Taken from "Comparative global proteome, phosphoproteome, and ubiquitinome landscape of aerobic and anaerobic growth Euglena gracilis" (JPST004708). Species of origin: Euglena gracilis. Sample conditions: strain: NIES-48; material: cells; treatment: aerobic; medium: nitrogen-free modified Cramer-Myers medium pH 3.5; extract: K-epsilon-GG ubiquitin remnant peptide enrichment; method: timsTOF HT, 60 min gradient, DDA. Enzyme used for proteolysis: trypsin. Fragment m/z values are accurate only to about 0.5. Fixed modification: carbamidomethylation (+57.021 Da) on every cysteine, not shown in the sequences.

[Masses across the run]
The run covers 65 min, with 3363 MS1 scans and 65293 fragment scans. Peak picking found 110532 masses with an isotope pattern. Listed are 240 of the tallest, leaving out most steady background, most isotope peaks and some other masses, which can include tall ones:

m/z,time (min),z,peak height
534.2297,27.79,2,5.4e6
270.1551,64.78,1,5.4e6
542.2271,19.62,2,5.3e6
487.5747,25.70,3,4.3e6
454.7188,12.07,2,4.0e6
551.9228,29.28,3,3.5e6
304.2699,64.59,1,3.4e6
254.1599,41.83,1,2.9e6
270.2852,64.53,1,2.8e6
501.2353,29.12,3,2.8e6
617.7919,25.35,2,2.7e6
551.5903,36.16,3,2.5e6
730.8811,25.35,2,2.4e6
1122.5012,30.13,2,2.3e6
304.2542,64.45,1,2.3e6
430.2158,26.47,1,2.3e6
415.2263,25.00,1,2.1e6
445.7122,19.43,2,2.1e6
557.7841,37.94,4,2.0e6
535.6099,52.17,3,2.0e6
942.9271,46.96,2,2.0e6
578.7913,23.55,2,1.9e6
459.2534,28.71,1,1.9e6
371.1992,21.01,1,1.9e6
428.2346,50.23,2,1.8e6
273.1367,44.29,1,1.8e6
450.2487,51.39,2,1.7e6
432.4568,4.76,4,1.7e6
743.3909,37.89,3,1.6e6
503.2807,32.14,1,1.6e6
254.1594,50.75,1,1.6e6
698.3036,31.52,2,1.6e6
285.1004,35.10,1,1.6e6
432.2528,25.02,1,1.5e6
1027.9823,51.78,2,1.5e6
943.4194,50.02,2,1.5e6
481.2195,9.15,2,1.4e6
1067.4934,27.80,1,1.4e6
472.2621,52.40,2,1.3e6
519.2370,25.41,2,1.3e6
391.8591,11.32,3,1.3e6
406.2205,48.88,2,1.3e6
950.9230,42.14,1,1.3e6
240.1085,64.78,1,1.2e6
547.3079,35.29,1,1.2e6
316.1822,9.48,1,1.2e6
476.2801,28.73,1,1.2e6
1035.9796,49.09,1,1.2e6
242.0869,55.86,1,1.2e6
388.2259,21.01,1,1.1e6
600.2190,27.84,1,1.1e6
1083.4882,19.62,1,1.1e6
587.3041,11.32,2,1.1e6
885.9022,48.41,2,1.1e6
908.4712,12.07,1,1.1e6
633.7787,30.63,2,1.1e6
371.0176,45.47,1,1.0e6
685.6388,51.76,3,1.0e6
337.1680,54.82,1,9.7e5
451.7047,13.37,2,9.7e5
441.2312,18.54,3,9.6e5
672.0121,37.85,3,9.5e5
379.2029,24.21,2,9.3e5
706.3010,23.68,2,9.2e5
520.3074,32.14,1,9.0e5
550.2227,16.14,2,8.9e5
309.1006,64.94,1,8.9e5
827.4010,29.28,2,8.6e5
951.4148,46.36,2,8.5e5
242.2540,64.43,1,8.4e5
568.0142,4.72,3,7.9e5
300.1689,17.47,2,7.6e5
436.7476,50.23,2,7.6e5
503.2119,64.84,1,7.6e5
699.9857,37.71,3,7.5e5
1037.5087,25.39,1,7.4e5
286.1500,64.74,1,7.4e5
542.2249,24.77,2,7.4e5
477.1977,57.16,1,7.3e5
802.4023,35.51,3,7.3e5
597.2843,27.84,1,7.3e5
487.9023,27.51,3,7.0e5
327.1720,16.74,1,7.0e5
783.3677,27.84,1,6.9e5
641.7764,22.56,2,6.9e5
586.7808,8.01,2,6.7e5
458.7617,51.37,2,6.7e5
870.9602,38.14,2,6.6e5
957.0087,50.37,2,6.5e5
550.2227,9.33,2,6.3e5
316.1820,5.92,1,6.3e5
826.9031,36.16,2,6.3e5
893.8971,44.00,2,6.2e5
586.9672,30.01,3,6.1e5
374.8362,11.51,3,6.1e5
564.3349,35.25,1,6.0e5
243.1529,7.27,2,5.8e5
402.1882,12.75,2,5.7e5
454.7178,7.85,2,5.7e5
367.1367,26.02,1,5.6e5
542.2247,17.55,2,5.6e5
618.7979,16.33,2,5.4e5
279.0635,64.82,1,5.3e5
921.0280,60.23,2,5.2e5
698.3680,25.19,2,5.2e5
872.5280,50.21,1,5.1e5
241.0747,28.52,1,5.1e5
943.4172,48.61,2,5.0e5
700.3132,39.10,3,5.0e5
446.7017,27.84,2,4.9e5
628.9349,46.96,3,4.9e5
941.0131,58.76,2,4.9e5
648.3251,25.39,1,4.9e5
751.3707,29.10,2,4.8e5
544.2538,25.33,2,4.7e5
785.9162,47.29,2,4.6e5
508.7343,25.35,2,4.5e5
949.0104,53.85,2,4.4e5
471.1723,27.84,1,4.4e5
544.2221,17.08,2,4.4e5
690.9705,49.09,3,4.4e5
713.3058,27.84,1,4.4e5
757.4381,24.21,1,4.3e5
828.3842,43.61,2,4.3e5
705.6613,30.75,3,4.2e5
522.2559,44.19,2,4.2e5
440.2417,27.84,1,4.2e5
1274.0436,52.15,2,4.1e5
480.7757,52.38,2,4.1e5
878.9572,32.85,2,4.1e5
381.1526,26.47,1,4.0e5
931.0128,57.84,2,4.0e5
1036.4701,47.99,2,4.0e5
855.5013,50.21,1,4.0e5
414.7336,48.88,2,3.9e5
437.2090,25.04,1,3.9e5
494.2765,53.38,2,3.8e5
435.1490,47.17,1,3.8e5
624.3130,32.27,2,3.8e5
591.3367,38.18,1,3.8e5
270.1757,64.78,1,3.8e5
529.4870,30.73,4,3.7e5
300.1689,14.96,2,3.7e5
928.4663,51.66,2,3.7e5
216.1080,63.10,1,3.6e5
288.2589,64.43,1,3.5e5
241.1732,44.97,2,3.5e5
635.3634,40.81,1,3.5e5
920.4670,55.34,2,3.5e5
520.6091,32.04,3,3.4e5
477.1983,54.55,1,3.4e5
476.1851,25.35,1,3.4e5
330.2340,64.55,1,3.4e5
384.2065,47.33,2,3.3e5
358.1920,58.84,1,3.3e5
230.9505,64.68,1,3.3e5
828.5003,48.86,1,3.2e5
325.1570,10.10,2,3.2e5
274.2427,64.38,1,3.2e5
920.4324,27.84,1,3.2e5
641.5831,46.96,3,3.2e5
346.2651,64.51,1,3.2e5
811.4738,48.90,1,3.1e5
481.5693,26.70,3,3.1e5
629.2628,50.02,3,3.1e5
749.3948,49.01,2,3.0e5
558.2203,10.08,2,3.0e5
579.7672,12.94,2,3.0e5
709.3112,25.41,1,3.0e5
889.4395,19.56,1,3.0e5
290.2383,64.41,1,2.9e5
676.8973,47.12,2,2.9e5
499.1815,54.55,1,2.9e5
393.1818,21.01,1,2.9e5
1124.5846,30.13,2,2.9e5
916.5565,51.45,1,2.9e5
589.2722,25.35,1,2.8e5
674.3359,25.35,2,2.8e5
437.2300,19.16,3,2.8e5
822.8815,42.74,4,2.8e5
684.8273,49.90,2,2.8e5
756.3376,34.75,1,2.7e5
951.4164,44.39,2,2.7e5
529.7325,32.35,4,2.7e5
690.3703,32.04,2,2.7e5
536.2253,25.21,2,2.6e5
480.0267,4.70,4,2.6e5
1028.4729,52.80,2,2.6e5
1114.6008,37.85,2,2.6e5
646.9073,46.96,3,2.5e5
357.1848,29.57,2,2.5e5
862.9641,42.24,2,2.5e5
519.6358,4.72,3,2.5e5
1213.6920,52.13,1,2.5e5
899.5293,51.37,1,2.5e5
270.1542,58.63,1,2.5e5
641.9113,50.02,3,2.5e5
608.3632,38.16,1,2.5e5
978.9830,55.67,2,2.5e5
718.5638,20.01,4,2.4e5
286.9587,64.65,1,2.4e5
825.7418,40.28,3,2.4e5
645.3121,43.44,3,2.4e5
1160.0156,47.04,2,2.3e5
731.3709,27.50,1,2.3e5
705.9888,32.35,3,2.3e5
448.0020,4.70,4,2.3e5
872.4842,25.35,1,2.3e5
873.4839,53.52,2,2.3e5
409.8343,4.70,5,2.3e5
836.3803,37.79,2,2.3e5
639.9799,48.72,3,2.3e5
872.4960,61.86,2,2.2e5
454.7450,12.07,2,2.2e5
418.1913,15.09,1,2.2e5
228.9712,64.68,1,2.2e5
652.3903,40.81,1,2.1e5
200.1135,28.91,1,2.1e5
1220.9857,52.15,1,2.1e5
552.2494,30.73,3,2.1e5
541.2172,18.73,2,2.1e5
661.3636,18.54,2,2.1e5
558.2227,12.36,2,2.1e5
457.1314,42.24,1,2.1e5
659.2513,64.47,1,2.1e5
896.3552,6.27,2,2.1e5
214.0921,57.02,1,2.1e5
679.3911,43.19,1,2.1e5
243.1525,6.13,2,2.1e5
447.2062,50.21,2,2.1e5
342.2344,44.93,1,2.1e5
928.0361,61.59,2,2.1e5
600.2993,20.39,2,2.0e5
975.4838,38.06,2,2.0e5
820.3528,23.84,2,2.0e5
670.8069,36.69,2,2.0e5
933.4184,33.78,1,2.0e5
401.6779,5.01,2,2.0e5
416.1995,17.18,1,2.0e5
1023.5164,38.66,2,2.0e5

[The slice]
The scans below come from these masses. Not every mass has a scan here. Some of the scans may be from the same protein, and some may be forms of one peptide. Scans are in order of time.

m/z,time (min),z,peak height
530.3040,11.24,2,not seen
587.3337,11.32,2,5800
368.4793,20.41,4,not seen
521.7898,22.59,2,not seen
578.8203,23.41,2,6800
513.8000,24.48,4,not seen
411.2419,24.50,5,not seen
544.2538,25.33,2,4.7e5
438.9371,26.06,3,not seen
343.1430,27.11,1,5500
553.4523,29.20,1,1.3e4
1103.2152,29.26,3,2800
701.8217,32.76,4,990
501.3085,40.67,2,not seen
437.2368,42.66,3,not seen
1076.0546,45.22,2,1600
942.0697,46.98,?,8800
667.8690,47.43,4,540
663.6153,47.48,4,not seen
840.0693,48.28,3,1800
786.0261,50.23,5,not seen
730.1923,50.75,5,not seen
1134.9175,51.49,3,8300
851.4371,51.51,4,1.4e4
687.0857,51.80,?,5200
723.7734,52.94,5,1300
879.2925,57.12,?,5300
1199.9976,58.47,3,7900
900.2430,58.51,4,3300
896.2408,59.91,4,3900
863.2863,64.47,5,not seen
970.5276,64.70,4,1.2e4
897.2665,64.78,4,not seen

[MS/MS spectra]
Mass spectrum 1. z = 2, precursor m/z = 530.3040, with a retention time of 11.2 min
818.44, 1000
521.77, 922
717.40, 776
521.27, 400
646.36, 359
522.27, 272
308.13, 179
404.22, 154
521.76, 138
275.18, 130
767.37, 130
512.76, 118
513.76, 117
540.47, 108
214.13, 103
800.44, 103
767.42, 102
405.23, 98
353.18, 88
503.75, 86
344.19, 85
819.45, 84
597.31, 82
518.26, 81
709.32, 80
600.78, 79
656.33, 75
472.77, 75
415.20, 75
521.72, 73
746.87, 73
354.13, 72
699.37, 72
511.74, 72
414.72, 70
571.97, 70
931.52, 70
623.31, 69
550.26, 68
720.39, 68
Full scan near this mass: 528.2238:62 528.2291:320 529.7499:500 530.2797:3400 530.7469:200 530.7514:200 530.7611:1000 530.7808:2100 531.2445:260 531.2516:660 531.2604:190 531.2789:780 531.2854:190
Interpretation: QLTAELEKK
Match confidence: very strong
Source protein: 40S ribosomal protein S7 (A0A7L5NT10, Euglena gracilis)
Peak labels: [(818.44, "y7"), (521.77, "parent-H2O++"), (717.40, "y6"), (646.36, "y5"), (404.22, "y3"), (275.18, "y2"), (767.37, "b7-H2O"), (214.13, "a2"), (800.44, "y7-H2O"), (819.45, "y7 isotope"), (656.33, "b6"), (699.37, "y6-H2O"), (931.52, "y8")]

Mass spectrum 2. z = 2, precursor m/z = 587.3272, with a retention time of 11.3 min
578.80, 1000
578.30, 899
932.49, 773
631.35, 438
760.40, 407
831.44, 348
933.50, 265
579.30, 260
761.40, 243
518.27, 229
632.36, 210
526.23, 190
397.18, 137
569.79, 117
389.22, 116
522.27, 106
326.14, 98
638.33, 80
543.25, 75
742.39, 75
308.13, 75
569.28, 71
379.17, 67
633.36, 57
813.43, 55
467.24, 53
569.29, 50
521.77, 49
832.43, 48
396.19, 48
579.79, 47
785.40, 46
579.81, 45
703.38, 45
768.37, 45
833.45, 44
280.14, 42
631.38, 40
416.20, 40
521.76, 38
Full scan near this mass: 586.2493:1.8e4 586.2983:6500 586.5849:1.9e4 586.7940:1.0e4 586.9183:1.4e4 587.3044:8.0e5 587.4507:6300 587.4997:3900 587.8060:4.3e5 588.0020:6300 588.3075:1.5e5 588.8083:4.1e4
Against scan 1, this peptide measures about 114.05 Da heavier. Moved by the same mass: that scan's y2 to 389.22, y3 to 518.27, y5 to 760.40, y6 to 831.44, y7 to 932.49.
Interpretation: QLTAELEK[GG]K
Match confidence: very strong
Source protein: 40S ribosomal protein S7 (A0A7L5NT10, Euglena gracilis)
Peak labels: [(578.30, "parent-H2O++"), (932.49, "y7"), (631.35, "y4"), (760.40, "y5"), (831.44, "y6"), (933.50, "y7 isotope"), (761.40, "y5 isotope"), (518.27, "y3"), (526.23, "b5-NH3"), (397.18, "b4-NH3"), (389.22, "y2"), (326.14, "b3-NH3"), (638.33, "b6-H2O"), (543.25, "b5"), (742.39, "y5-H2O"), (813.43, "y6-H2O"), (832.43, "y6 isotope"), (396.19, "b4-H2O"), (785.40, "b7"), (768.37, "b7-NH3"), (416.20, "y6++")]

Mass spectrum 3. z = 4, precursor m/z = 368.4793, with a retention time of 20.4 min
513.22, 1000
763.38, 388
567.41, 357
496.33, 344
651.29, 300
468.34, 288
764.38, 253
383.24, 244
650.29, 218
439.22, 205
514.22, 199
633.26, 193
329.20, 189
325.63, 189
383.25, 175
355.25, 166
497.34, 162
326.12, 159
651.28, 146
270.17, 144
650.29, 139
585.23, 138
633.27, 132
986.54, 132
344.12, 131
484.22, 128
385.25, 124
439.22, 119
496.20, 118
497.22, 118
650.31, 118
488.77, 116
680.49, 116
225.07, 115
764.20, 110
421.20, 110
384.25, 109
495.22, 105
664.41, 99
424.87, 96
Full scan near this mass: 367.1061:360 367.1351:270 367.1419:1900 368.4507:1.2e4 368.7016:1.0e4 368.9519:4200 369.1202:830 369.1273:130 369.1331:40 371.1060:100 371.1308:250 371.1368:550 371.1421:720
Interpretation: RIILVLIHSHNR
Match confidence: very strong
Source protein: Small ribosomal subunit protein uS14c (rps14, P11538, Euglena gracilis)
Peak labels: [(513.22, "y4"), (763.38, "y6"), (567.41, "a5"), (496.33, "b4"), (468.34, "a4"), (383.24, "b3"), (650.29, "y5"), (514.22, "y4 isotope"), (633.26, "y5-NH3"), (325.63, "y5++"), (355.25, "a3 or b6++"), (270.17, "b2"), (439.22, "y7++ or y11+++"), (497.22, "b4 isotope"), (488.77, "y8++"), (764.20, "y6 isotope"), (495.22, "y4-H2O")]

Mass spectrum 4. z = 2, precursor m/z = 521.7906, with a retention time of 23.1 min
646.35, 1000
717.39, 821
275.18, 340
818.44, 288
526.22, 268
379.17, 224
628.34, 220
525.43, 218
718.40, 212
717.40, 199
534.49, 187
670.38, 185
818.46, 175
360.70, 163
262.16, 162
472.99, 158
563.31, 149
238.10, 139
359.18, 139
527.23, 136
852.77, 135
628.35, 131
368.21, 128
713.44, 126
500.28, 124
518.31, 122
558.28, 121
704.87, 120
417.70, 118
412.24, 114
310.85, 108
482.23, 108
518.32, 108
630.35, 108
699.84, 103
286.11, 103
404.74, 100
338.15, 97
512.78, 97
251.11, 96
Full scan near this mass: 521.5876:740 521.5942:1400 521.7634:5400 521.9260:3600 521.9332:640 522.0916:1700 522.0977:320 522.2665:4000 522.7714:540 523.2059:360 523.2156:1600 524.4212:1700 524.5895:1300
Relative to scan 1, the neutral mass is about 17.03 Da lighter. The peaks in common include that scan's y2, y5, y6 and y7.
Interpretation: [Gln->pyro-Glu]-QLTAELEKK
Match confidence: very strong
Source protein: 40S ribosomal protein S7 (A0A7L5NT10, Euglena gracilis)
Peak labels: [(646.35, "y5"), (717.39, "y6"), (275.18, "y2"), (818.44, "y7"), (526.22, "b5"), (379.17, "b4-H2O"), (628.34, "y5-H2O"), (359.18, "y6++"), (500.28, "y4-NH3"), (512.78, "parent-H2O++")]

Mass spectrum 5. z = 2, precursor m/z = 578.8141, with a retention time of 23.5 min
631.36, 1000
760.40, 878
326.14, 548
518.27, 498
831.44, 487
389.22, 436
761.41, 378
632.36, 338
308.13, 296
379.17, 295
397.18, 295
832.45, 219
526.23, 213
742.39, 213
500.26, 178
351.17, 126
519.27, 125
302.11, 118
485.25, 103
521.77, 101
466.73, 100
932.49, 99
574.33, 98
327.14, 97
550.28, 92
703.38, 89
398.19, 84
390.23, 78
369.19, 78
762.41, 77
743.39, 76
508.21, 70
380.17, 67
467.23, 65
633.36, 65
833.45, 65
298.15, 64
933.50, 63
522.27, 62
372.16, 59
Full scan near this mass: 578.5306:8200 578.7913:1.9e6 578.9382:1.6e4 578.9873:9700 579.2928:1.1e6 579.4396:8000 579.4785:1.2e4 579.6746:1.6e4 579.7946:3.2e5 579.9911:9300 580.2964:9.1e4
Against scan 2, the neutral mass is about 17.03 Da lighter. Shared peaks include scan 2's y2, y3, y4, y5, y6 and y7. Moved by the same mass: scan 2's b5 to 526.23.
Interpretation: [Gln->pyro-Glu]-QLTAELEK[GG]K
Match confidence: strong
Source protein: 40S ribosomal protein S7 (A0A7L5NT10, Euglena gracilis)
Peak labels: [(631.36, "y4"), (760.40, "y5"), (326.14, "b3"), (518.27, "y3"), (831.44, "y6"), (389.22, "y2"), (761.41, "y5 isotope"), (632.36, "y4 isotope"), (308.13, "b3-H2O"), (379.17, "b4-H2O"), (397.18, "b4"), (832.45, "y6 isotope"), (526.23, "b5"), (742.39, "y5-H2O"), (500.26, "y3-H2O"), (519.27, "y3 isotope"), (466.73, "y7++"), (932.49, "y7"), (398.19, "b4 isotope"), (390.23, "y2 isotope"), (369.19, "a4"), (508.21, "b5-H2O"), (298.15, "a3"), (933.50, "y7 isotope"), (372.16, "y2-NH3")]

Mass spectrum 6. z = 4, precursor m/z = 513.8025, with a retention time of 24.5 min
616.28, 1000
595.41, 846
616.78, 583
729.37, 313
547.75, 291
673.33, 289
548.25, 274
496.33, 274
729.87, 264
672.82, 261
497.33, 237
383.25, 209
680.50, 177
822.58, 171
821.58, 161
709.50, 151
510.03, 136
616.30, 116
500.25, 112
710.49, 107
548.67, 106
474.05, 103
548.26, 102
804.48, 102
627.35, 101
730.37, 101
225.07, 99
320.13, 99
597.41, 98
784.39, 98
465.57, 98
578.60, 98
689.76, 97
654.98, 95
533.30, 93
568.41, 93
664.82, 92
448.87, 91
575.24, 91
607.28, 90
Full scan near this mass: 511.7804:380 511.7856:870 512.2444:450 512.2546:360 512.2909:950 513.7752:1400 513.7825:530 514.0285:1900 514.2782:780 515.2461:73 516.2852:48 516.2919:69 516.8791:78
Compared with scan 3, this peptide measures about 581.29 Da heavier. Shared peaks include that scan's b3 and b4. Shifted by that mass, divided by the ion's charge: scan 3's y5++ to 616.28 (y9++ here).
Interpretation: RIILVLIHSHNRYVYR
Match confidence: strong
Source protein: Small ribosomal subunit protein uS14c (rps14, P11538, Euglena gracilis)
Peak labels: [(616.28, "y9++"), (595.41, "b5"), (729.37, "y11++"), (547.75, "y8++"), (673.33, "y10++"), (496.33, "b4"), (383.25, "b3"), (821.58, "b7"), (804.48, "b7-NH3")]

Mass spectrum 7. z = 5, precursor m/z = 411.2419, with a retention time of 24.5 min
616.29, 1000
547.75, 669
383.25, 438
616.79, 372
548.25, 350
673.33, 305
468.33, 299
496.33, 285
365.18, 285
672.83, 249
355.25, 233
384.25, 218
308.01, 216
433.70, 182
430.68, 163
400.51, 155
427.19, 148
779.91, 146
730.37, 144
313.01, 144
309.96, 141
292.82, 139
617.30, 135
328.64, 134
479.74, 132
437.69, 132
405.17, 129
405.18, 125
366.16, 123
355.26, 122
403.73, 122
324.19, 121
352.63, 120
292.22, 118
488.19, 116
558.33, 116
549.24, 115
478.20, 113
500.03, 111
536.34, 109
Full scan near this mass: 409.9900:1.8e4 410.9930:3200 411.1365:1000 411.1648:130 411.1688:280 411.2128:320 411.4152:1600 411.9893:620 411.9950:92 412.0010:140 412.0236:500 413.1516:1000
Same neutral mass as scan 6, in a different charge state and at about the same time. Shared peaks include that scan's b3, b4, y8++, y9++ and y10++.
Interpretation: RIILVLIHSHNRYVYR
Match confidence: strong
Source protein: Small ribosomal subunit protein uS14c (rps14, P11538, Euglena gracilis)
Peak labels: [(616.29, "y9++"), (547.75, "y8++"), (383.25, "b3"), (673.33, "y10++"), (496.33, "b4"), (355.25, "a3 or b6++"), (479.74, "b8++")]

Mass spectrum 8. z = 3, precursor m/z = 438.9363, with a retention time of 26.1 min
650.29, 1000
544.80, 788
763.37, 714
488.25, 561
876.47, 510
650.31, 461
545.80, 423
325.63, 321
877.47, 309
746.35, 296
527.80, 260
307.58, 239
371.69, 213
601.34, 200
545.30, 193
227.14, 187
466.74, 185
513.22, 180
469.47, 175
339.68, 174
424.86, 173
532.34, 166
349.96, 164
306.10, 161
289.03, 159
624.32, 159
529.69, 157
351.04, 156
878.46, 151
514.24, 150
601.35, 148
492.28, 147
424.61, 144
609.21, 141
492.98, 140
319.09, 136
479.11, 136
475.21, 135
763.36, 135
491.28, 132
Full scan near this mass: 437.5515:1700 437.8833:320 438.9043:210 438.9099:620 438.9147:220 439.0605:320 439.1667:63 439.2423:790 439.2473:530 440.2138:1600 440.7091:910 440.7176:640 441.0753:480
Compared with scan 3, the neutral mass is about 156.10 Da lighter. The peaks in common include that scan's y4, y5, y5++ and y6. Shifted by that mass: that scan's b3 to 227.14 (b2 here).
Interpretation: IILVLIHSHNR
Match confidence: very strong
Source protein: Small ribosomal subunit protein uS14c (rps14, P11538, Euglena gracilis)
Peak labels: [(650.29, "y5"), (544.80, "y9++"), (763.37, "y6"), (488.25, "y8++"), (876.47, "y7"), (325.63, "y5++"), (877.47, "y7 isotope"), (746.35, "y6-NH3"), (601.34, "y10++"), (227.14, "b2"), (513.22, "y4"), (289.03, "y2")]

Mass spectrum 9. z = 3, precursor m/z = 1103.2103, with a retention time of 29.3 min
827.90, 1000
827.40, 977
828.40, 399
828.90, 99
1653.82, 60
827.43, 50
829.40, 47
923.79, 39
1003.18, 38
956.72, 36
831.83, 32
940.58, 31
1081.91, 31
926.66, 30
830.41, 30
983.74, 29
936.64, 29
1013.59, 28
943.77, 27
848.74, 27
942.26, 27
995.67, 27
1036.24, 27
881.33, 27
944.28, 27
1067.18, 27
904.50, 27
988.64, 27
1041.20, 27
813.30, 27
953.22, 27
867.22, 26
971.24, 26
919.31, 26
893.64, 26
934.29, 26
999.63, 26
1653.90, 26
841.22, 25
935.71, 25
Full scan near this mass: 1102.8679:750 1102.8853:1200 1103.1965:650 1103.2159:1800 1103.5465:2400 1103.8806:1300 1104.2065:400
Interpretation: VDKKIVPRECNPCGCTGSEVSSVFIFPPK
Match confidence: weak
Peak labels: [(827.40, "b14++"), (1653.82, "b14")]

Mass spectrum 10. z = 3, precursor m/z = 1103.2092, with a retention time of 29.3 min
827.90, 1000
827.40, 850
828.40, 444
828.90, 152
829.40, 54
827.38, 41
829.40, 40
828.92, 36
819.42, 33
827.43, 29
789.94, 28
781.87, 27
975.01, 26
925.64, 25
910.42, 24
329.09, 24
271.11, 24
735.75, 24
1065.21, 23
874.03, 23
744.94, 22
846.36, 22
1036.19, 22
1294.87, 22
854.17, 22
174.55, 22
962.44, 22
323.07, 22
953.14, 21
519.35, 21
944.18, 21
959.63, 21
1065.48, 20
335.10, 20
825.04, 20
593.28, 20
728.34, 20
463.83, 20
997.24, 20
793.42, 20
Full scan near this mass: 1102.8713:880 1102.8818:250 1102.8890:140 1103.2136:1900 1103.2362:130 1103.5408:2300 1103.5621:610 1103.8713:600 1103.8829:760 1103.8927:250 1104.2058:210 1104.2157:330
Interpretation: VDKKIVPRECNPCGCTGSEVSSVFIFPPK
Match confidence: weak
Peak labels: [(827.40, "b14++"), (1065.48, "b9")]

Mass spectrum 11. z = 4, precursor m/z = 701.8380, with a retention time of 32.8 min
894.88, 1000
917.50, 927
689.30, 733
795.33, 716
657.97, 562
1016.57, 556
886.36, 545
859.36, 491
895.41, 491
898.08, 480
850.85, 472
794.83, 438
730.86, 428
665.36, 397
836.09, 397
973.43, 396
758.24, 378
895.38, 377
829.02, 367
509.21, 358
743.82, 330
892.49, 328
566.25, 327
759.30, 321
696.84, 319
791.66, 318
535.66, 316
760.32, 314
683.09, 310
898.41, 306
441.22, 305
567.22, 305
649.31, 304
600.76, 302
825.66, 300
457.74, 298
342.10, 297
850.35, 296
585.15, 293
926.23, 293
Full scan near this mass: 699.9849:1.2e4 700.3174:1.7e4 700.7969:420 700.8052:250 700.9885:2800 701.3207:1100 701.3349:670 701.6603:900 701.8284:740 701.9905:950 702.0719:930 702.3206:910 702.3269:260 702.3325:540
Interpretation: LGLADKYVGVAEANGEEYHVEAQEGR
Match confidence: strong
Source protein: 60S large subunit ribosomal protein uL18 (A0A7L5NT06, Euglena gracilis)
Peak labels: [(894.88, "y16++"), (917.50, "b9"), (689.30, "y6"), (795.33, "y14++"), (1016.57, "b10"), (859.36, "y15++ or b17++"), (898.08, "y25+++"), (973.43, "y18++")]

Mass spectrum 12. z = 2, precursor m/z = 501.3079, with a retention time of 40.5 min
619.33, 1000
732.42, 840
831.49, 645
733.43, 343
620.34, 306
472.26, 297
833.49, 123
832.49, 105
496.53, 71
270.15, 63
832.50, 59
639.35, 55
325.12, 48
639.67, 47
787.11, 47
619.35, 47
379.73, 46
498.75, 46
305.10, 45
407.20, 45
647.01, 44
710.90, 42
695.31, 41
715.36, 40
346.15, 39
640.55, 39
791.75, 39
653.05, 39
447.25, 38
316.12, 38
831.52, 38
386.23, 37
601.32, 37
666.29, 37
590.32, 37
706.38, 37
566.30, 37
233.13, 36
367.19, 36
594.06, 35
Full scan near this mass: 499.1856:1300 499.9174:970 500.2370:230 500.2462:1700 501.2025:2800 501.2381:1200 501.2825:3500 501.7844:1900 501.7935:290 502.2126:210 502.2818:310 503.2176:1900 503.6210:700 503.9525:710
Interpretation: AVVIFSPLR
Match confidence: strong
Source protein: 40S ribosomal protein S7 (A0A7L5NT10, Euglena gracilis)
Peak labels: [(619.33, "y5"), (732.42, "y6"), (831.49, "y7"), (733.43, "y6 isotope"), (472.26, "y4"), (715.36, "y6-NH3"), (601.32, "y5-H2O")]

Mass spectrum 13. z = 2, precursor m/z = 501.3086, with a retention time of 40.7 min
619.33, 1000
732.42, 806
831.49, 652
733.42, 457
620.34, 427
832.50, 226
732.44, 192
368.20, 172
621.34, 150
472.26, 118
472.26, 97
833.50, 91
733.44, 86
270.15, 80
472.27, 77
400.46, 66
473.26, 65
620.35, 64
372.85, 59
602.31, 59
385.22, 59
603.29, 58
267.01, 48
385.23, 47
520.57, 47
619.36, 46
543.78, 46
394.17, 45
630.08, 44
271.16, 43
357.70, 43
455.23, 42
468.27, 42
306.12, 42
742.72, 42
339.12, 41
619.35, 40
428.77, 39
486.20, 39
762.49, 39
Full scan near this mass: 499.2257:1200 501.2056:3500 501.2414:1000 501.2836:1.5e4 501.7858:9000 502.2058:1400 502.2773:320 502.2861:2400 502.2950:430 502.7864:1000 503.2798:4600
The same precursor as scan 12 and at about the same time. Recurring here: scan 12's y4, y5, y6 and y7.
Interpretation: AVVIFSPLR
Match confidence: very strong
Source protein: 40S ribosomal protein S7 (A0A7L5NT10, Euglena gracilis)
Peak labels: [(619.33, "y5"), (732.42, "y6"), (831.49, "y7"), (832.50, "y7 isotope"), (368.20, "y3-NH3"), (472.26, "y4"), (270.15, "b3"), (602.31, "y5-NH3"), (385.22, "y3"), (455.23, "y4-NH3")]

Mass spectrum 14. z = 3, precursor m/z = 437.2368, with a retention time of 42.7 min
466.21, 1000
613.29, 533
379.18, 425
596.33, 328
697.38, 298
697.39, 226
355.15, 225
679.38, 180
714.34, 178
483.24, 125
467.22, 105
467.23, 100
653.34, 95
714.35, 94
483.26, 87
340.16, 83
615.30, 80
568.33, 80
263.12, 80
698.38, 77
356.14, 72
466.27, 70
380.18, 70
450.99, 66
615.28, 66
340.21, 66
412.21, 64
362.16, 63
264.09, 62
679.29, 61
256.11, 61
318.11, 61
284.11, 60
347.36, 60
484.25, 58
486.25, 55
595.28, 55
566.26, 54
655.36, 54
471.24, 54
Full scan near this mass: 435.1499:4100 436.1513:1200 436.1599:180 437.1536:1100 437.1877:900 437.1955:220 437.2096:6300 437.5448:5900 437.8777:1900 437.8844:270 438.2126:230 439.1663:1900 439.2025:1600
Interpretation: KPWALTFSFGR
Match confidence: very strong
Source protein: Fructose-bisphosphate aldolase (alp, Q42728, Euglena gracilis)
Peak labels: [(466.21, "y4"), (613.29, "y5"), (379.18, "y3"), (596.33, "b5"), (697.38, "b6"), (679.38, "b6-H2O"), (714.34, "y6"), (483.24, "b4"), (340.16, "b6-H2O++"), (568.33, "b10++"), (380.18, "y3 isotope"), (412.21, "b3"), (362.16, "y3-NH3"), (595.28, "y5-H2O")]

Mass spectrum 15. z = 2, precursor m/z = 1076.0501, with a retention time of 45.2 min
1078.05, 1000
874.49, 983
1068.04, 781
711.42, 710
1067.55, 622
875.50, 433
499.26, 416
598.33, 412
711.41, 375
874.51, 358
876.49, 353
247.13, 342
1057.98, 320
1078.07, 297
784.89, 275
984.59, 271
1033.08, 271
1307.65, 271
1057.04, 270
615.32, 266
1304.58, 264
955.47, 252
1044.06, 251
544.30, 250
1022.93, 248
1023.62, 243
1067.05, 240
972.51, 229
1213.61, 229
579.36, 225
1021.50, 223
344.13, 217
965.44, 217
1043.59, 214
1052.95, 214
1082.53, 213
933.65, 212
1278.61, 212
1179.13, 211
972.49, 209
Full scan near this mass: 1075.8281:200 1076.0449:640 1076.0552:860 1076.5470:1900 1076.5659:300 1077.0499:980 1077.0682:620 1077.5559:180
Interpretation: AGIGLSVIYGTM[Oxidation]PTETINAAR
Match confidence: strong
Source protein: coproporphyrinogen oxidase (F5BT22, Euglena gracilis)
Peak labels: [(874.49, "b9"), (1068.04, "parent-NH3++"), (711.42, "b8"), (499.26, "b6"), (598.33, "b7"), (955.47, "y9-NH3 or y18++"), (544.30, "y5"), (1067.05, "parent-H2O++"), (972.51, "y9")]

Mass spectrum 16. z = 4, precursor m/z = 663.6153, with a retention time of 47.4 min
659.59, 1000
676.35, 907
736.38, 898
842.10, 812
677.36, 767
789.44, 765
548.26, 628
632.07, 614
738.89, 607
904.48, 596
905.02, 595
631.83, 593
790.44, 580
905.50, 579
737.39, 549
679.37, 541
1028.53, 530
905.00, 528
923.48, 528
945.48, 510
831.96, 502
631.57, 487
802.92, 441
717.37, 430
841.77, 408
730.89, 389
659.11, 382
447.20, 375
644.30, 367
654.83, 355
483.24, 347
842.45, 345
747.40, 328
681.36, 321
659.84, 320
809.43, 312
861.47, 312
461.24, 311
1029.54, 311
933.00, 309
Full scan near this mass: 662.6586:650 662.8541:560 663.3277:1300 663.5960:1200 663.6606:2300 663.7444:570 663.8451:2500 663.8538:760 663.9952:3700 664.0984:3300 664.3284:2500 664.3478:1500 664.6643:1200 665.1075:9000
Interpretation: KPWALTFSFGRALQASTLKTWGGK
Match confidence: very strong
Source protein: Fructose-bisphosphate aldolase (alp, Q42728, Euglena gracilis)
Peak labels: [(676.35, "y6"), (789.44, "y7"), (548.26, "y5"), (904.48, "y17++"), (1028.53, "y19++"), (659.11, "parent-H2O++++"), (447.20, "y4"), (483.24, "b4"), (861.47, "y16++")]

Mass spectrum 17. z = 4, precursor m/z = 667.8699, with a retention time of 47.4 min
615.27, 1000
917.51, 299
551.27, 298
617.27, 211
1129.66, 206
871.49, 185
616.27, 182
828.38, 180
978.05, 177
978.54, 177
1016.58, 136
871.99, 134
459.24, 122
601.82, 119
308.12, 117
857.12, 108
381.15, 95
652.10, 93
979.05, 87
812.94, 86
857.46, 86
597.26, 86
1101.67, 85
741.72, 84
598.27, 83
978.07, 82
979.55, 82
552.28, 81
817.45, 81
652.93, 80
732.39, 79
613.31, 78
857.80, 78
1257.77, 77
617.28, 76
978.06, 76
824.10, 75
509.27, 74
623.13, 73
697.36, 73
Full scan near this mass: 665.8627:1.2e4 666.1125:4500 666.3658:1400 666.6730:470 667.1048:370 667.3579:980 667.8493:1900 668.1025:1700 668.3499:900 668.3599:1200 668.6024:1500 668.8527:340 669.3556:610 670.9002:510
Interpretation: VTTGARIFAVLKGVVDGGVNVPHSM[Oxidation]K
Match confidence: strong
Source protein: 60S large subunit ribosomal protein uL18 (A0A7L5NT06, Euglena gracilis)
Peak labels: [(615.27, "y5"), (917.51, "b9"), (1129.66, "b11"), (871.49, "b18++"), (616.27, "y5 isotope"), (828.38, "y7"), (978.05, "b20++"), (1016.58, "b10"), (459.24, "b9++"), (308.12, "y5++"), (857.12, "y25+++"), (381.15, "y3"), (597.26, "y5-H2O"), (1101.67, "a11"), (1257.77, "b12"), (509.27, "b10++")]

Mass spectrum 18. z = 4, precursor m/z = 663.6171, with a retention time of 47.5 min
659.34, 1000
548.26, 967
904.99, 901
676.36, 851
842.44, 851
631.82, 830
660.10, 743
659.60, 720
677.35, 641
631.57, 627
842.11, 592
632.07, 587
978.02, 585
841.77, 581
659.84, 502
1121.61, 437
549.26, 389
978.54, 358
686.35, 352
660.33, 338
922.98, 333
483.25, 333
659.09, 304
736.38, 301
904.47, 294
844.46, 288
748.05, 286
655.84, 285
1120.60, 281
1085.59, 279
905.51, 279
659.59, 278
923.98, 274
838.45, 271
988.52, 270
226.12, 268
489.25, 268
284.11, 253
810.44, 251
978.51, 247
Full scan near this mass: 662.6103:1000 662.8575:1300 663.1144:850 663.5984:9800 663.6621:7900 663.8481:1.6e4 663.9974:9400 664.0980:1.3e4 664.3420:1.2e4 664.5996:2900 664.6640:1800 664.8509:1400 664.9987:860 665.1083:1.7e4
The same precursor as scan 16 and at about the same time. Recurring here: scan 16's b4, y5 and y6.
Interpretation: KPWALTFSFGRALQASTLKTWGGK
Match confidence: strong
Source protein: Fructose-bisphosphate aldolase (alp, Q42728, Euglena gracilis)
Peak labels: [(548.26, "y5"), (904.99, "y17++"), (676.36, "y6"), (842.11, "y23+++"), (978.02, "y18++"), (549.26, "y5 isotope"), (686.35, "y19+++"), (483.25, "b4"), (659.09, "parent-H2O++++"), (844.46, "b7"), (1120.60, "y21++"), (1085.59, "y20++"), (838.45, "b15++"), (988.52, "b18++"), (226.12, "b2"), (489.25, "y9++")]

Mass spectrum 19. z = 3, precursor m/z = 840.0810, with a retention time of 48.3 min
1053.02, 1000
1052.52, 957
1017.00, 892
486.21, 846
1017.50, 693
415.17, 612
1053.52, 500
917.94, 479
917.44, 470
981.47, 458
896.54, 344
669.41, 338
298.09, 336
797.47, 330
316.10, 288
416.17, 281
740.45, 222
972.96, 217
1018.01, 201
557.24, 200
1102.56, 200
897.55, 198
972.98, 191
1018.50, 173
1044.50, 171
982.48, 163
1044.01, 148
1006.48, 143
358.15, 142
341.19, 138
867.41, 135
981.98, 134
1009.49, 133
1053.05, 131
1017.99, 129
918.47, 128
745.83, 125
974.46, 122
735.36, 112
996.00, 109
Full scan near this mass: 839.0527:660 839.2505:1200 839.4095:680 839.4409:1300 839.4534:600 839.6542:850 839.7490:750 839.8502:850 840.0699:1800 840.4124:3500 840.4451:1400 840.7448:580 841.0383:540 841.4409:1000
Interpretation: [Acetyl]-SWVAAQTQQGAFALDAADGRIDGK
Match confidence: strong
Source protein: Cytoskeletal protein (Q39721, Euglena gracilis)
Peak labels: [(1053.02, "y21++"), (1017.00, "y20++"), (486.21, "b4"), (1017.50, "y10"), (415.17, "b3"), (917.94, "y18++"), (981.47, "y19++"), (298.09, "b2-H2O"), (797.47, "y23+++"), (316.10, "b2"), (972.96, "y19-NH3++ or y19-H2O++"), (557.24, "b5"), (1044.50, "b20++"), (867.41, "y17++"), (735.36, "y22+++")]

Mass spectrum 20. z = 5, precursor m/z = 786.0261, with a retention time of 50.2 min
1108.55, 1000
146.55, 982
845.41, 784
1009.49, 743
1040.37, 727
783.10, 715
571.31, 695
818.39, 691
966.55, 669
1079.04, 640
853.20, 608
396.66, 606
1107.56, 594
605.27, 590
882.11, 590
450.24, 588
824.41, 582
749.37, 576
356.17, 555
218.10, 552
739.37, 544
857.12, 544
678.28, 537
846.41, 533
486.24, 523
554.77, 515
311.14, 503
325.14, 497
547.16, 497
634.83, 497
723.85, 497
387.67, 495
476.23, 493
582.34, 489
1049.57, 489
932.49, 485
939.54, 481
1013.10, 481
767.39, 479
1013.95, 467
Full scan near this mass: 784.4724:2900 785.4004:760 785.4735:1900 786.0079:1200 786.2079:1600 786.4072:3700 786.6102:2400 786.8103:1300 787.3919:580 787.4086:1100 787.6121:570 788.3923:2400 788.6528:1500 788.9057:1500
Interpretation: VAPGAKVLYLGAASGTTVSHVSDIVGPTGIVYAVEFSHR
Match confidence: strong
Source protein: rRNA 2'-O-methyltransferase fibrillarin (Nop1p, Q9ZSE3, Euglena gracilis)
Peak labels: [(845.41, "y7"), (1107.56, "y9"), (450.24, "b9++"), (824.41, "y23+++"), (846.41, "y7 isotope"), (325.14, "b4")]

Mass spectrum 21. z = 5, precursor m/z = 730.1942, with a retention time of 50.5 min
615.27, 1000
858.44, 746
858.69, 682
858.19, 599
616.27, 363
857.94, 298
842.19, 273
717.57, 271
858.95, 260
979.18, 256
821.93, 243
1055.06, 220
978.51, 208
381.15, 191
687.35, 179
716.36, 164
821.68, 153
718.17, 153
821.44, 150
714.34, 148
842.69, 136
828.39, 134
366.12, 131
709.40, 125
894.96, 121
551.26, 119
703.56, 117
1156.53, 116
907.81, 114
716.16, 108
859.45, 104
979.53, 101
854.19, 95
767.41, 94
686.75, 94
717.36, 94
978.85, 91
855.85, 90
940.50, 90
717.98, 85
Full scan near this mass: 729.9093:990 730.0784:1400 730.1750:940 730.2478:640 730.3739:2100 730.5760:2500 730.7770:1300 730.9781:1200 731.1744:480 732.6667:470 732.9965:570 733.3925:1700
Compared with scan 17, the neutral mass is about 978.48 Da heavier. Recurring here: scan 17's y3, y5 and y7.
Interpretation: AFM[Oxidation]DTGLARVTTGARIFAVLKGVVDGGVNVPHSM[Oxidation]K
Match confidence: strong
Source protein: 60S large subunit ribosomal protein uL18 (A0A7L5NT06, Euglena gracilis)
Peak labels: [(615.27, "y5"), (616.27, "y5 isotope"), (1055.06, "b20++"), (381.15, "y3"), (714.34, "y6"), (828.39, "y7"), (366.12, "b3"), (1156.53, "y11"), (907.81, "b27+++"), (978.85, "b29+++")]

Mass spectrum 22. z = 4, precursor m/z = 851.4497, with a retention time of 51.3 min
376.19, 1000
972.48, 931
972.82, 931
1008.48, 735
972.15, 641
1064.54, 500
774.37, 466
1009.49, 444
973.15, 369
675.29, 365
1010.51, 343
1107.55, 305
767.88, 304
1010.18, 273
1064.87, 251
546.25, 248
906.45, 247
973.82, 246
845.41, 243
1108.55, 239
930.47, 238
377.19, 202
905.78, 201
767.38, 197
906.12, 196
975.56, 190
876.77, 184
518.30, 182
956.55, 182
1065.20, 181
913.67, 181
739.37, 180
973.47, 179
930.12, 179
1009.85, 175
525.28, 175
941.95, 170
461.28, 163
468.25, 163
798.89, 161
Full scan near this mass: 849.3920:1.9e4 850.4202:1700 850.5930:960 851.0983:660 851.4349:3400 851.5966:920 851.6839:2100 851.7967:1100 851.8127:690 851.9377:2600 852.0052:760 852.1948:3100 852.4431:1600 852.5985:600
Interpretation: VLYLGAASGTTVSHVSDIVGPTGIVYAVEFSHR
Match confidence: strong
Source protein: rRNA 2'-O-methyltransferase fibrillarin (Nop1p, Q9ZSE3, Euglena gracilis)
Peak labels: [(376.19, "b3"), (972.48, "y29+++"), (1008.48, "y8"), (1064.54, "y31+++"), (774.37, "y6"), (1009.49, "y8 isotope"), (675.29, "y5"), (1107.55, "y9"), (1010.18, "y30+++"), (546.25, "y4"), (845.41, "y7"), (1108.55, "y9 isotope"), (930.47, "y17++"), (377.19, "b3 isotope"), (905.78, "y26+++"), (461.28, "a4")]

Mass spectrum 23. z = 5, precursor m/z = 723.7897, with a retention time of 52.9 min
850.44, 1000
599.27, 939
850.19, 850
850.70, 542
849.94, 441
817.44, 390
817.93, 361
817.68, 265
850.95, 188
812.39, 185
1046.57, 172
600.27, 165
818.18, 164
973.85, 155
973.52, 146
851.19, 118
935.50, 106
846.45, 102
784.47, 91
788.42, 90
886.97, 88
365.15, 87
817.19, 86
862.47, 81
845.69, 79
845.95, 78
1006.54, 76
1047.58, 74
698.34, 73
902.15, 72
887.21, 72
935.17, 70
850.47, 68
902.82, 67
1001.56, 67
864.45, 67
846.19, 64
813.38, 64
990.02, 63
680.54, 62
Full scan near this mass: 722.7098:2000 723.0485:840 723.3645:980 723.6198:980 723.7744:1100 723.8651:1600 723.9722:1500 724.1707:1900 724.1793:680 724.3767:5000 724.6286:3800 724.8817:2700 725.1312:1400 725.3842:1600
Interpretation: AFMDTGLARVTTGARIFAVLKGVVDGGVNVPHSMK
Match confidence: strong
Source protein: 60S large subunit ribosomal protein uL18 (A0A7L5NT06, Euglena gracilis)
Peak labels: [(599.27, "y5"), (812.39, "y7"), (1046.57, "b20++"), (600.27, "y5 isotope"), (818.18, "y24+++"), (973.52, "b29+++"), (935.50, "a9 or b28+++"), (784.47, "y23+++"), (365.15, "y3"), (813.38, "y7 isotope"), (990.02, "b19++")]

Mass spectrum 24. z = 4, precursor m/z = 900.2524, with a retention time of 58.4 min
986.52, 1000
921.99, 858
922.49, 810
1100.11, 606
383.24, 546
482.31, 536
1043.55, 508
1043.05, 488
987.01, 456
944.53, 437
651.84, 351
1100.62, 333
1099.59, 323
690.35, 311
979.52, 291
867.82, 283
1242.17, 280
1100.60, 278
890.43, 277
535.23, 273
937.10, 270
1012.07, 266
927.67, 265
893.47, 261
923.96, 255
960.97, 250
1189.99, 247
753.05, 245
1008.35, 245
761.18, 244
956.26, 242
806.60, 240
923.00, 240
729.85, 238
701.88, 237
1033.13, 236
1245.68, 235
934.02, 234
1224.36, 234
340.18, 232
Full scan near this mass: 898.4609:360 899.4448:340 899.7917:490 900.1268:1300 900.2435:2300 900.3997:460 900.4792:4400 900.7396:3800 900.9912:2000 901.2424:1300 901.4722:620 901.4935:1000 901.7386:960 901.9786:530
Interpretation: VLVAVYDALATQGVLLEGTLLKPNM[Oxidation]VTPGVDSGIK
Match confidence: strong
Source protein: Fructose-bisphosphate aldolase (alp, Q42728, Euglena gracilis)
Peak labels: [(986.52, "y19++"), (921.99, "y18++"), (1100.11, "y21++"), (383.24, "b4"), (482.31, "b5"), (1043.55, "y20++"), (944.53, "b9"), (1242.17, "y24++"), (893.47, "y17++"), (729.85, "y14++")]

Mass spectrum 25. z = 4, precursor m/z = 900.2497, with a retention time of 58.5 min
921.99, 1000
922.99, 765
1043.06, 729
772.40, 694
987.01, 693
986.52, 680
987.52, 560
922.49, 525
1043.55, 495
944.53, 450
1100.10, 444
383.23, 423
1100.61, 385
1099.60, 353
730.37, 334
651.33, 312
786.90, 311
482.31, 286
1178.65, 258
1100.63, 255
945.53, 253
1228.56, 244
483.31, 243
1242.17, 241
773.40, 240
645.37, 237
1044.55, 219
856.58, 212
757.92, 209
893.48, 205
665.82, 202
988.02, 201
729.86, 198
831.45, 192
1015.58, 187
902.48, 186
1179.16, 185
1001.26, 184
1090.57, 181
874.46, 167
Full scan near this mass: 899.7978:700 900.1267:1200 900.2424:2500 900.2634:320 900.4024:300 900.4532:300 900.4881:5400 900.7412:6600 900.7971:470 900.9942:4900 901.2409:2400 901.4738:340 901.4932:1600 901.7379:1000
The same precursor as scan 24 and at about the same time. The peaks in common include that scan's b9, y14++, y17++, y18++, y19++, y20++, y21++ and y24++.
Interpretation: VLVAVYDALATQGVLLEGTLLKPNM[Oxidation]VTPGVDSGIK
Match confidence: strong
Source protein: Fructose-bisphosphate aldolase (alp, Q42728, Euglena gracilis)
Peak labels: [(921.99, "y18++"), (1043.06, "y20++"), (772.40, "y8"), (987.01, "y19++"), (944.53, "b9"), (1100.10, "y21++"), (383.23, "b4"), (482.31, "b5"), (945.53, "b9 isotope"), (1242.17, "y24++"), (773.40, "y8 isotope"), (645.37, "b6"), (893.48, "y17++"), (665.82, "y13++"), (729.86, "y14++"), (831.45, "b8"), (1015.58, "b10")]

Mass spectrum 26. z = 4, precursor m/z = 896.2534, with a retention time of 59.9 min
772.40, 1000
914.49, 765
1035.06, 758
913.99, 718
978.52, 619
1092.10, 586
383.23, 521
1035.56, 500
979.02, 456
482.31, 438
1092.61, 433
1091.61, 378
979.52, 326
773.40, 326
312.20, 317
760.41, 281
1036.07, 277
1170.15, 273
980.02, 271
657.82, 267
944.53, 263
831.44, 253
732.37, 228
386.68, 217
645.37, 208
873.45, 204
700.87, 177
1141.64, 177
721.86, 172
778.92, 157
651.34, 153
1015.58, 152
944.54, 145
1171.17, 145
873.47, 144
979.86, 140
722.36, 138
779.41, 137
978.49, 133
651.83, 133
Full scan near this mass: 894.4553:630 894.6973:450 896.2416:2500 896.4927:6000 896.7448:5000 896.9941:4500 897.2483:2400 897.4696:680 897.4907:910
Against scan 25, the neutral mass is about 15.99 Da lighter. Shared peaks include that scan's b4, b5, b6, b8, b9, b10 and y8. Moved by the same mass, divided by the ion's charge: that scan's y13++ to 657.82, y14++ to 721.86, y18++ to 914.49, y19++ to 978.52, y20++ to 1035.06.
Interpretation: VLVAVYDALATQGVLLEGTLLKPNMVTPGVDSGIK
Match confidence: very strong
Source protein: Fructose-bisphosphate aldolase (alp, Q42728, Euglena gracilis)
Peak labels: [(772.40, "y8"), (914.49, "y18++"), (1035.06, "y20++"), (978.52, "y19++"), (1092.10, "y21++"), (383.23, "b4"), (482.31, "b5"), (773.40, "y8 isotope"), (312.20, "b3"), (760.41, "b7"), (1170.15, "y23++"), (657.82, "y13++"), (944.53, "b9"), (831.44, "b8"), (732.37, "a7"), (386.68, "y8++"), (645.37, "b6"), (873.45, "y9"), (700.87, "b14++"), (1141.64, "y22++"), (721.86, "y14++"), (778.92, "y15++"), (651.34, "b13++"), (1015.58, "b10")]

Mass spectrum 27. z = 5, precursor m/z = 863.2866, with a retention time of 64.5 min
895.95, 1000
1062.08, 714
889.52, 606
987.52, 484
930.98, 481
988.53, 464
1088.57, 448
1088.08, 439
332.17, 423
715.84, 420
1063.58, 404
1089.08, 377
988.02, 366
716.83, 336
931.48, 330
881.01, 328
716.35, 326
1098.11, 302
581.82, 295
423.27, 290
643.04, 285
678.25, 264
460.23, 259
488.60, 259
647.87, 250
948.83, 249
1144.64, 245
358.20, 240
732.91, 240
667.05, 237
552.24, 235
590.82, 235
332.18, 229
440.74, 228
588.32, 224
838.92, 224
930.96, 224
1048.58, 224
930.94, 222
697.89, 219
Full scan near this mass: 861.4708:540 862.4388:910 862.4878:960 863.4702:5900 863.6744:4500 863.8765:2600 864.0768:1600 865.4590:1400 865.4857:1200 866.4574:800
Interpretation: HPAKTLFLISAITSLLAFTLSLIAIFVPWSWKDTAVGQR
Match confidence: strong
Source protein: Beta-type IP39 (b-IP39, Q65Z38, Euglena gracilis)
Peak labels: [(889.52, "b17++"), (987.52, "y17++"), (930.98, "y16++"), (1088.08, "y19++"), (715.84, "y12++"), (1098.11, "y30+++"), (590.82, "b11++"), (838.92, "y14++"), (697.89, "b13++")]

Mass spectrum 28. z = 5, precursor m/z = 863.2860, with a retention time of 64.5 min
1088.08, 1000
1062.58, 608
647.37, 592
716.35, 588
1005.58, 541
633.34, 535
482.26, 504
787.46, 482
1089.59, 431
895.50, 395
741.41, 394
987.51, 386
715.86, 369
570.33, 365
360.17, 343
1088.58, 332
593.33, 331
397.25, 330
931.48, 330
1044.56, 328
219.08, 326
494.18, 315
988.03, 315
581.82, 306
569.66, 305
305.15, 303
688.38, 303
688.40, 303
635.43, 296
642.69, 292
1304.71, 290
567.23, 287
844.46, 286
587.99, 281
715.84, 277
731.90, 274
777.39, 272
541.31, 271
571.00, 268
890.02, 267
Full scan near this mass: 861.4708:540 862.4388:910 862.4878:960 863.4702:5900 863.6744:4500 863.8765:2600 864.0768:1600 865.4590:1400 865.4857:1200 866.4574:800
Same precursor as scan 27 and at about the same time. Recurring here: that scan's y12++, y17++ and y19++.
Interpretation: HPAKTLFLISAITSLLAFTLSLIAIFVPWSWKDTAVGQR
Match confidence: strong
Source protein: Beta-type IP39 (b-IP39, Q65Z38, Euglena gracilis)
Peak labels: [(1088.08, "y19++"), (895.50, "y15++"), (987.51, "y17++"), (715.86, "y12++"), (360.17, "y3"), (731.90, "b14-H2O++"), (777.39, "b7-H2O"), (890.02, "b17++")]

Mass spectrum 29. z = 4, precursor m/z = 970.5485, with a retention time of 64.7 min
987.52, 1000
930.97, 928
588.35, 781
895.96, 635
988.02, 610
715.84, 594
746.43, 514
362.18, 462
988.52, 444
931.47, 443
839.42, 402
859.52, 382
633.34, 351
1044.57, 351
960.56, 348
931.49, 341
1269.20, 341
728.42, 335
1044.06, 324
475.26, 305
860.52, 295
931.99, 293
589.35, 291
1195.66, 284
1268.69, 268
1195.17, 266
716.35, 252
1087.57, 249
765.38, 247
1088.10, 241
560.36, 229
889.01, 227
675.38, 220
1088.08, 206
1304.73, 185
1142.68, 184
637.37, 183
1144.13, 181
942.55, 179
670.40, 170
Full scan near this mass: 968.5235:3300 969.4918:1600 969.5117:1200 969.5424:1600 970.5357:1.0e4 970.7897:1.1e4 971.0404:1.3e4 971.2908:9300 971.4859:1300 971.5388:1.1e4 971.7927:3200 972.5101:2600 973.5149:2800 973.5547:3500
Relative to scan 27, this peptide measures about 433.23 Da lighter. Recurring here: that scan's y12++, y16++ and y17++.
Interpretation: TLFLISAITSLLAFTLSLIAIFVPWSWKDTAVGQR
Match confidence: very strong
Source protein: Beta-type IP39 (b-IP39, Q65Z38, Euglena gracilis)
Peak labels: [(987.52, "y17++"), (930.97, "y16++"), (588.35, "b5"), (715.84, "y12++"), (746.43, "b7 or y7"), (362.18, "b3"), (859.52, "b8"), (1044.57, "y18++"), (960.56, "b9"), (728.42, "b7-H2O"), (475.26, "b4"), (589.35, "b5 isotope"), (1268.69, "y22++"), (1087.57, "y19++"), (765.38, "y13++"), (560.36, "a5"), (675.38, "b6"), (1142.68, "b11-H2O"), (637.37, "b12++"), (1144.13, "y20++"), (942.55, "b9-H2O")]

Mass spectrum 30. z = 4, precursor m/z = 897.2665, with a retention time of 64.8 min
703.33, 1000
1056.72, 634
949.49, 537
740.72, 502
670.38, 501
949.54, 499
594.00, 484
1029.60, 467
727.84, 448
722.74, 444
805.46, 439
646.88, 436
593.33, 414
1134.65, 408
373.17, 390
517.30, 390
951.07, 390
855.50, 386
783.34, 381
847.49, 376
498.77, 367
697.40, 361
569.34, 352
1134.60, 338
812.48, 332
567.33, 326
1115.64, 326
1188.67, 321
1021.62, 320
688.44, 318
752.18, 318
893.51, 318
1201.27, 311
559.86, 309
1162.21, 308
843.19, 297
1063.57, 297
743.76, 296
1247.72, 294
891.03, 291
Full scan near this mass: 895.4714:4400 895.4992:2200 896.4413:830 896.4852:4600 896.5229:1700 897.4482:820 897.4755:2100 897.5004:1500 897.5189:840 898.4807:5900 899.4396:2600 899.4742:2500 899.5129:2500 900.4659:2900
Interpretation: HPAKTLFLISAITSLLAFTLSLIAIFVPWSWK picked at isotope +1
Match confidence: strong
Source protein: Beta-type IP39 (b-IP39, Q65Z38, Euglena gracilis)
Peak labels: [(703.33, "y5"), (949.49, "y7"), (646.88, "b12++"), (697.40, "b13++"), (1021.62, "b9")]

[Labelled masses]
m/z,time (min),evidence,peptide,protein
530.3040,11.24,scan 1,QLTAELEKK,40S ribosomal protein S7 (A0A7L5NT10)
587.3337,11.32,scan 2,QLTAELEK[GG]K,40S ribosomal protein S7 (A0A7L5NT10)
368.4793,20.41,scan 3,RIILVLIHSHNR,rps14
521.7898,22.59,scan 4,[Gln->pyro-Glu]-QLTAELEKK,40S ribosomal protein S7 (A0A7L5NT10)
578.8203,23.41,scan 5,[Gln->pyro-Glu]-QLTAELEK[GG]K,40S ribosomal protein S7 (A0A7L5NT10)
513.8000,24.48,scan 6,RIILVLIHSHNRYVYR,rps14
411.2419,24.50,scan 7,RIILVLIHSHNRYVYR,rps14
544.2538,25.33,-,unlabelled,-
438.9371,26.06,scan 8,IILVLIHSHNR,rps14
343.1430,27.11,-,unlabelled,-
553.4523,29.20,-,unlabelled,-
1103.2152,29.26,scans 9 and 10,VDKKIVPRECNPCGCTGSEVSSVFIFPPK (uncertain),-
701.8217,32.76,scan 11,LGLADKYVGVAEANGEEYHVEAQEGR,60S large subunit ribosomal protein uL18 (A0A7L5NT06)
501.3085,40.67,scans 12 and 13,AVVIFSPLR,40S ribosomal protein S7 (A0A7L5NT10)
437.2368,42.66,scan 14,KPWALTFSFGR,alp
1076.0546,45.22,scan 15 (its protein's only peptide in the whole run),AGIGLSVIYGTM[Oxidation]PTETINAAR,coproporphyrinogen oxidase (F5BT22) (rests on one peptide)
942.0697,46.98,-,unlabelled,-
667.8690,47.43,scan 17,VTTGARIFAVLKGVVDGGVNVPHSM[Oxidation]K,60S large subunit ribosomal protein uL18 (A0A7L5NT06)
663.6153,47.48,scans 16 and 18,KPWALTFSFGRALQASTLKTWGGK,alp
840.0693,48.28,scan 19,[Acetyl]-SWVAAQTQQGAFALDAADGRIDGK,Cytoskeletal protein (Q39721)
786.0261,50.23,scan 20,VAPGAKVLYLGAASGTTVSHVSDIVGPTGIVYAVEFSHR,Nop1p
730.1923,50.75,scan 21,AFM[Oxidation]DTGLARVTTGARIFAVLKGVVDGGVNVPHSM[Oxidation]K,60S large subunit ribosomal protein uL18 (A0A7L5NT06)
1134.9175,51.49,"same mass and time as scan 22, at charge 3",VLYLGAASGTTVSHVSDIVGPTGIVYAVEFSHR,Nop1p
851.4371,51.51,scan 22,VLYLGAASGTTVSHVSDIVGPTGIVYAVEFSHR,Nop1p
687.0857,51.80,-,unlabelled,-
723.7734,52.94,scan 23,AFMDTGLARVTTGARIFAVLKGVVDGGVNVPHSMK,60S large subunit ribosomal protein uL18 (A0A7L5NT06)
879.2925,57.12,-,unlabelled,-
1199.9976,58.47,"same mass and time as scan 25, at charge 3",VLVAVYDALATQGVLLEGTLLKPNM[Oxidation]VTPGVDSGIK,alp
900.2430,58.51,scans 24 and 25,VLVAVYDALATQGVLLEGTLLKPNM[Oxidation]VTPGVDSGIK,alp
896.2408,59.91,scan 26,VLVAVYDALATQGVLLEGTLLKPNMVTPGVDSGIK,alp
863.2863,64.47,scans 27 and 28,HPAKTLFLISAITSLLAFTLSLIAIFVPWSWKDTAVGQR,b-IP39
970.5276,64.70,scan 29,TLFLISAITSLLAFTLSLIAIFVPWSWKDTAVGQR,b-IP39
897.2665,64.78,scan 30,HPAKTLFLISAITSLLAFTLSLIAIFVPWSWK picked at isotope +1,b-IP39

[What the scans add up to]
- Scans 1, 2, 4, 5, 12 and 13: 2 peptides of 40S ribosomal protein S7 (A0A7L5NT10, Euglena gracilis). These scans cover residues 65-73 and 84-92 of its 200 residues.
- Scans 3, 6, 7 and 8: 3 peptides of Small ribosomal subunit protein uS14c (rps14, P11538, Euglena gracilis). These scans cover residues 13-28 of its 100 residues.
- Scans 11, 17, 21 and 23: 3 peptides of 60S large subunit ribosomal protein uL18 (A0A7L5NT06, Euglena gracilis). These scans cover residues 112-137 and 142-176 of its 260 residues.
- Scans 14, 16, 18, 24, 25 and 26: 3 peptides of Fructose-bisphosphate aldolase (alp, Q42728, Euglena gracilis). These scans cover residues 347-381 and 432-455 of its 494 residues.
- Scans 20 and 22: 2 peptides of rRNA 2'-O-methyltransferase fibrillarin (Nop1p, Q9ZSE3, Euglena gracilis). These scans cover residues 118-156 of its 281 residues.
- Scans 27, 28, 29 and 30: 3 peptides of Beta-type IP39 (b-IP39, Q65Z38, Euglena gracilis). These scans cover residues 10-48 of its 264 residues.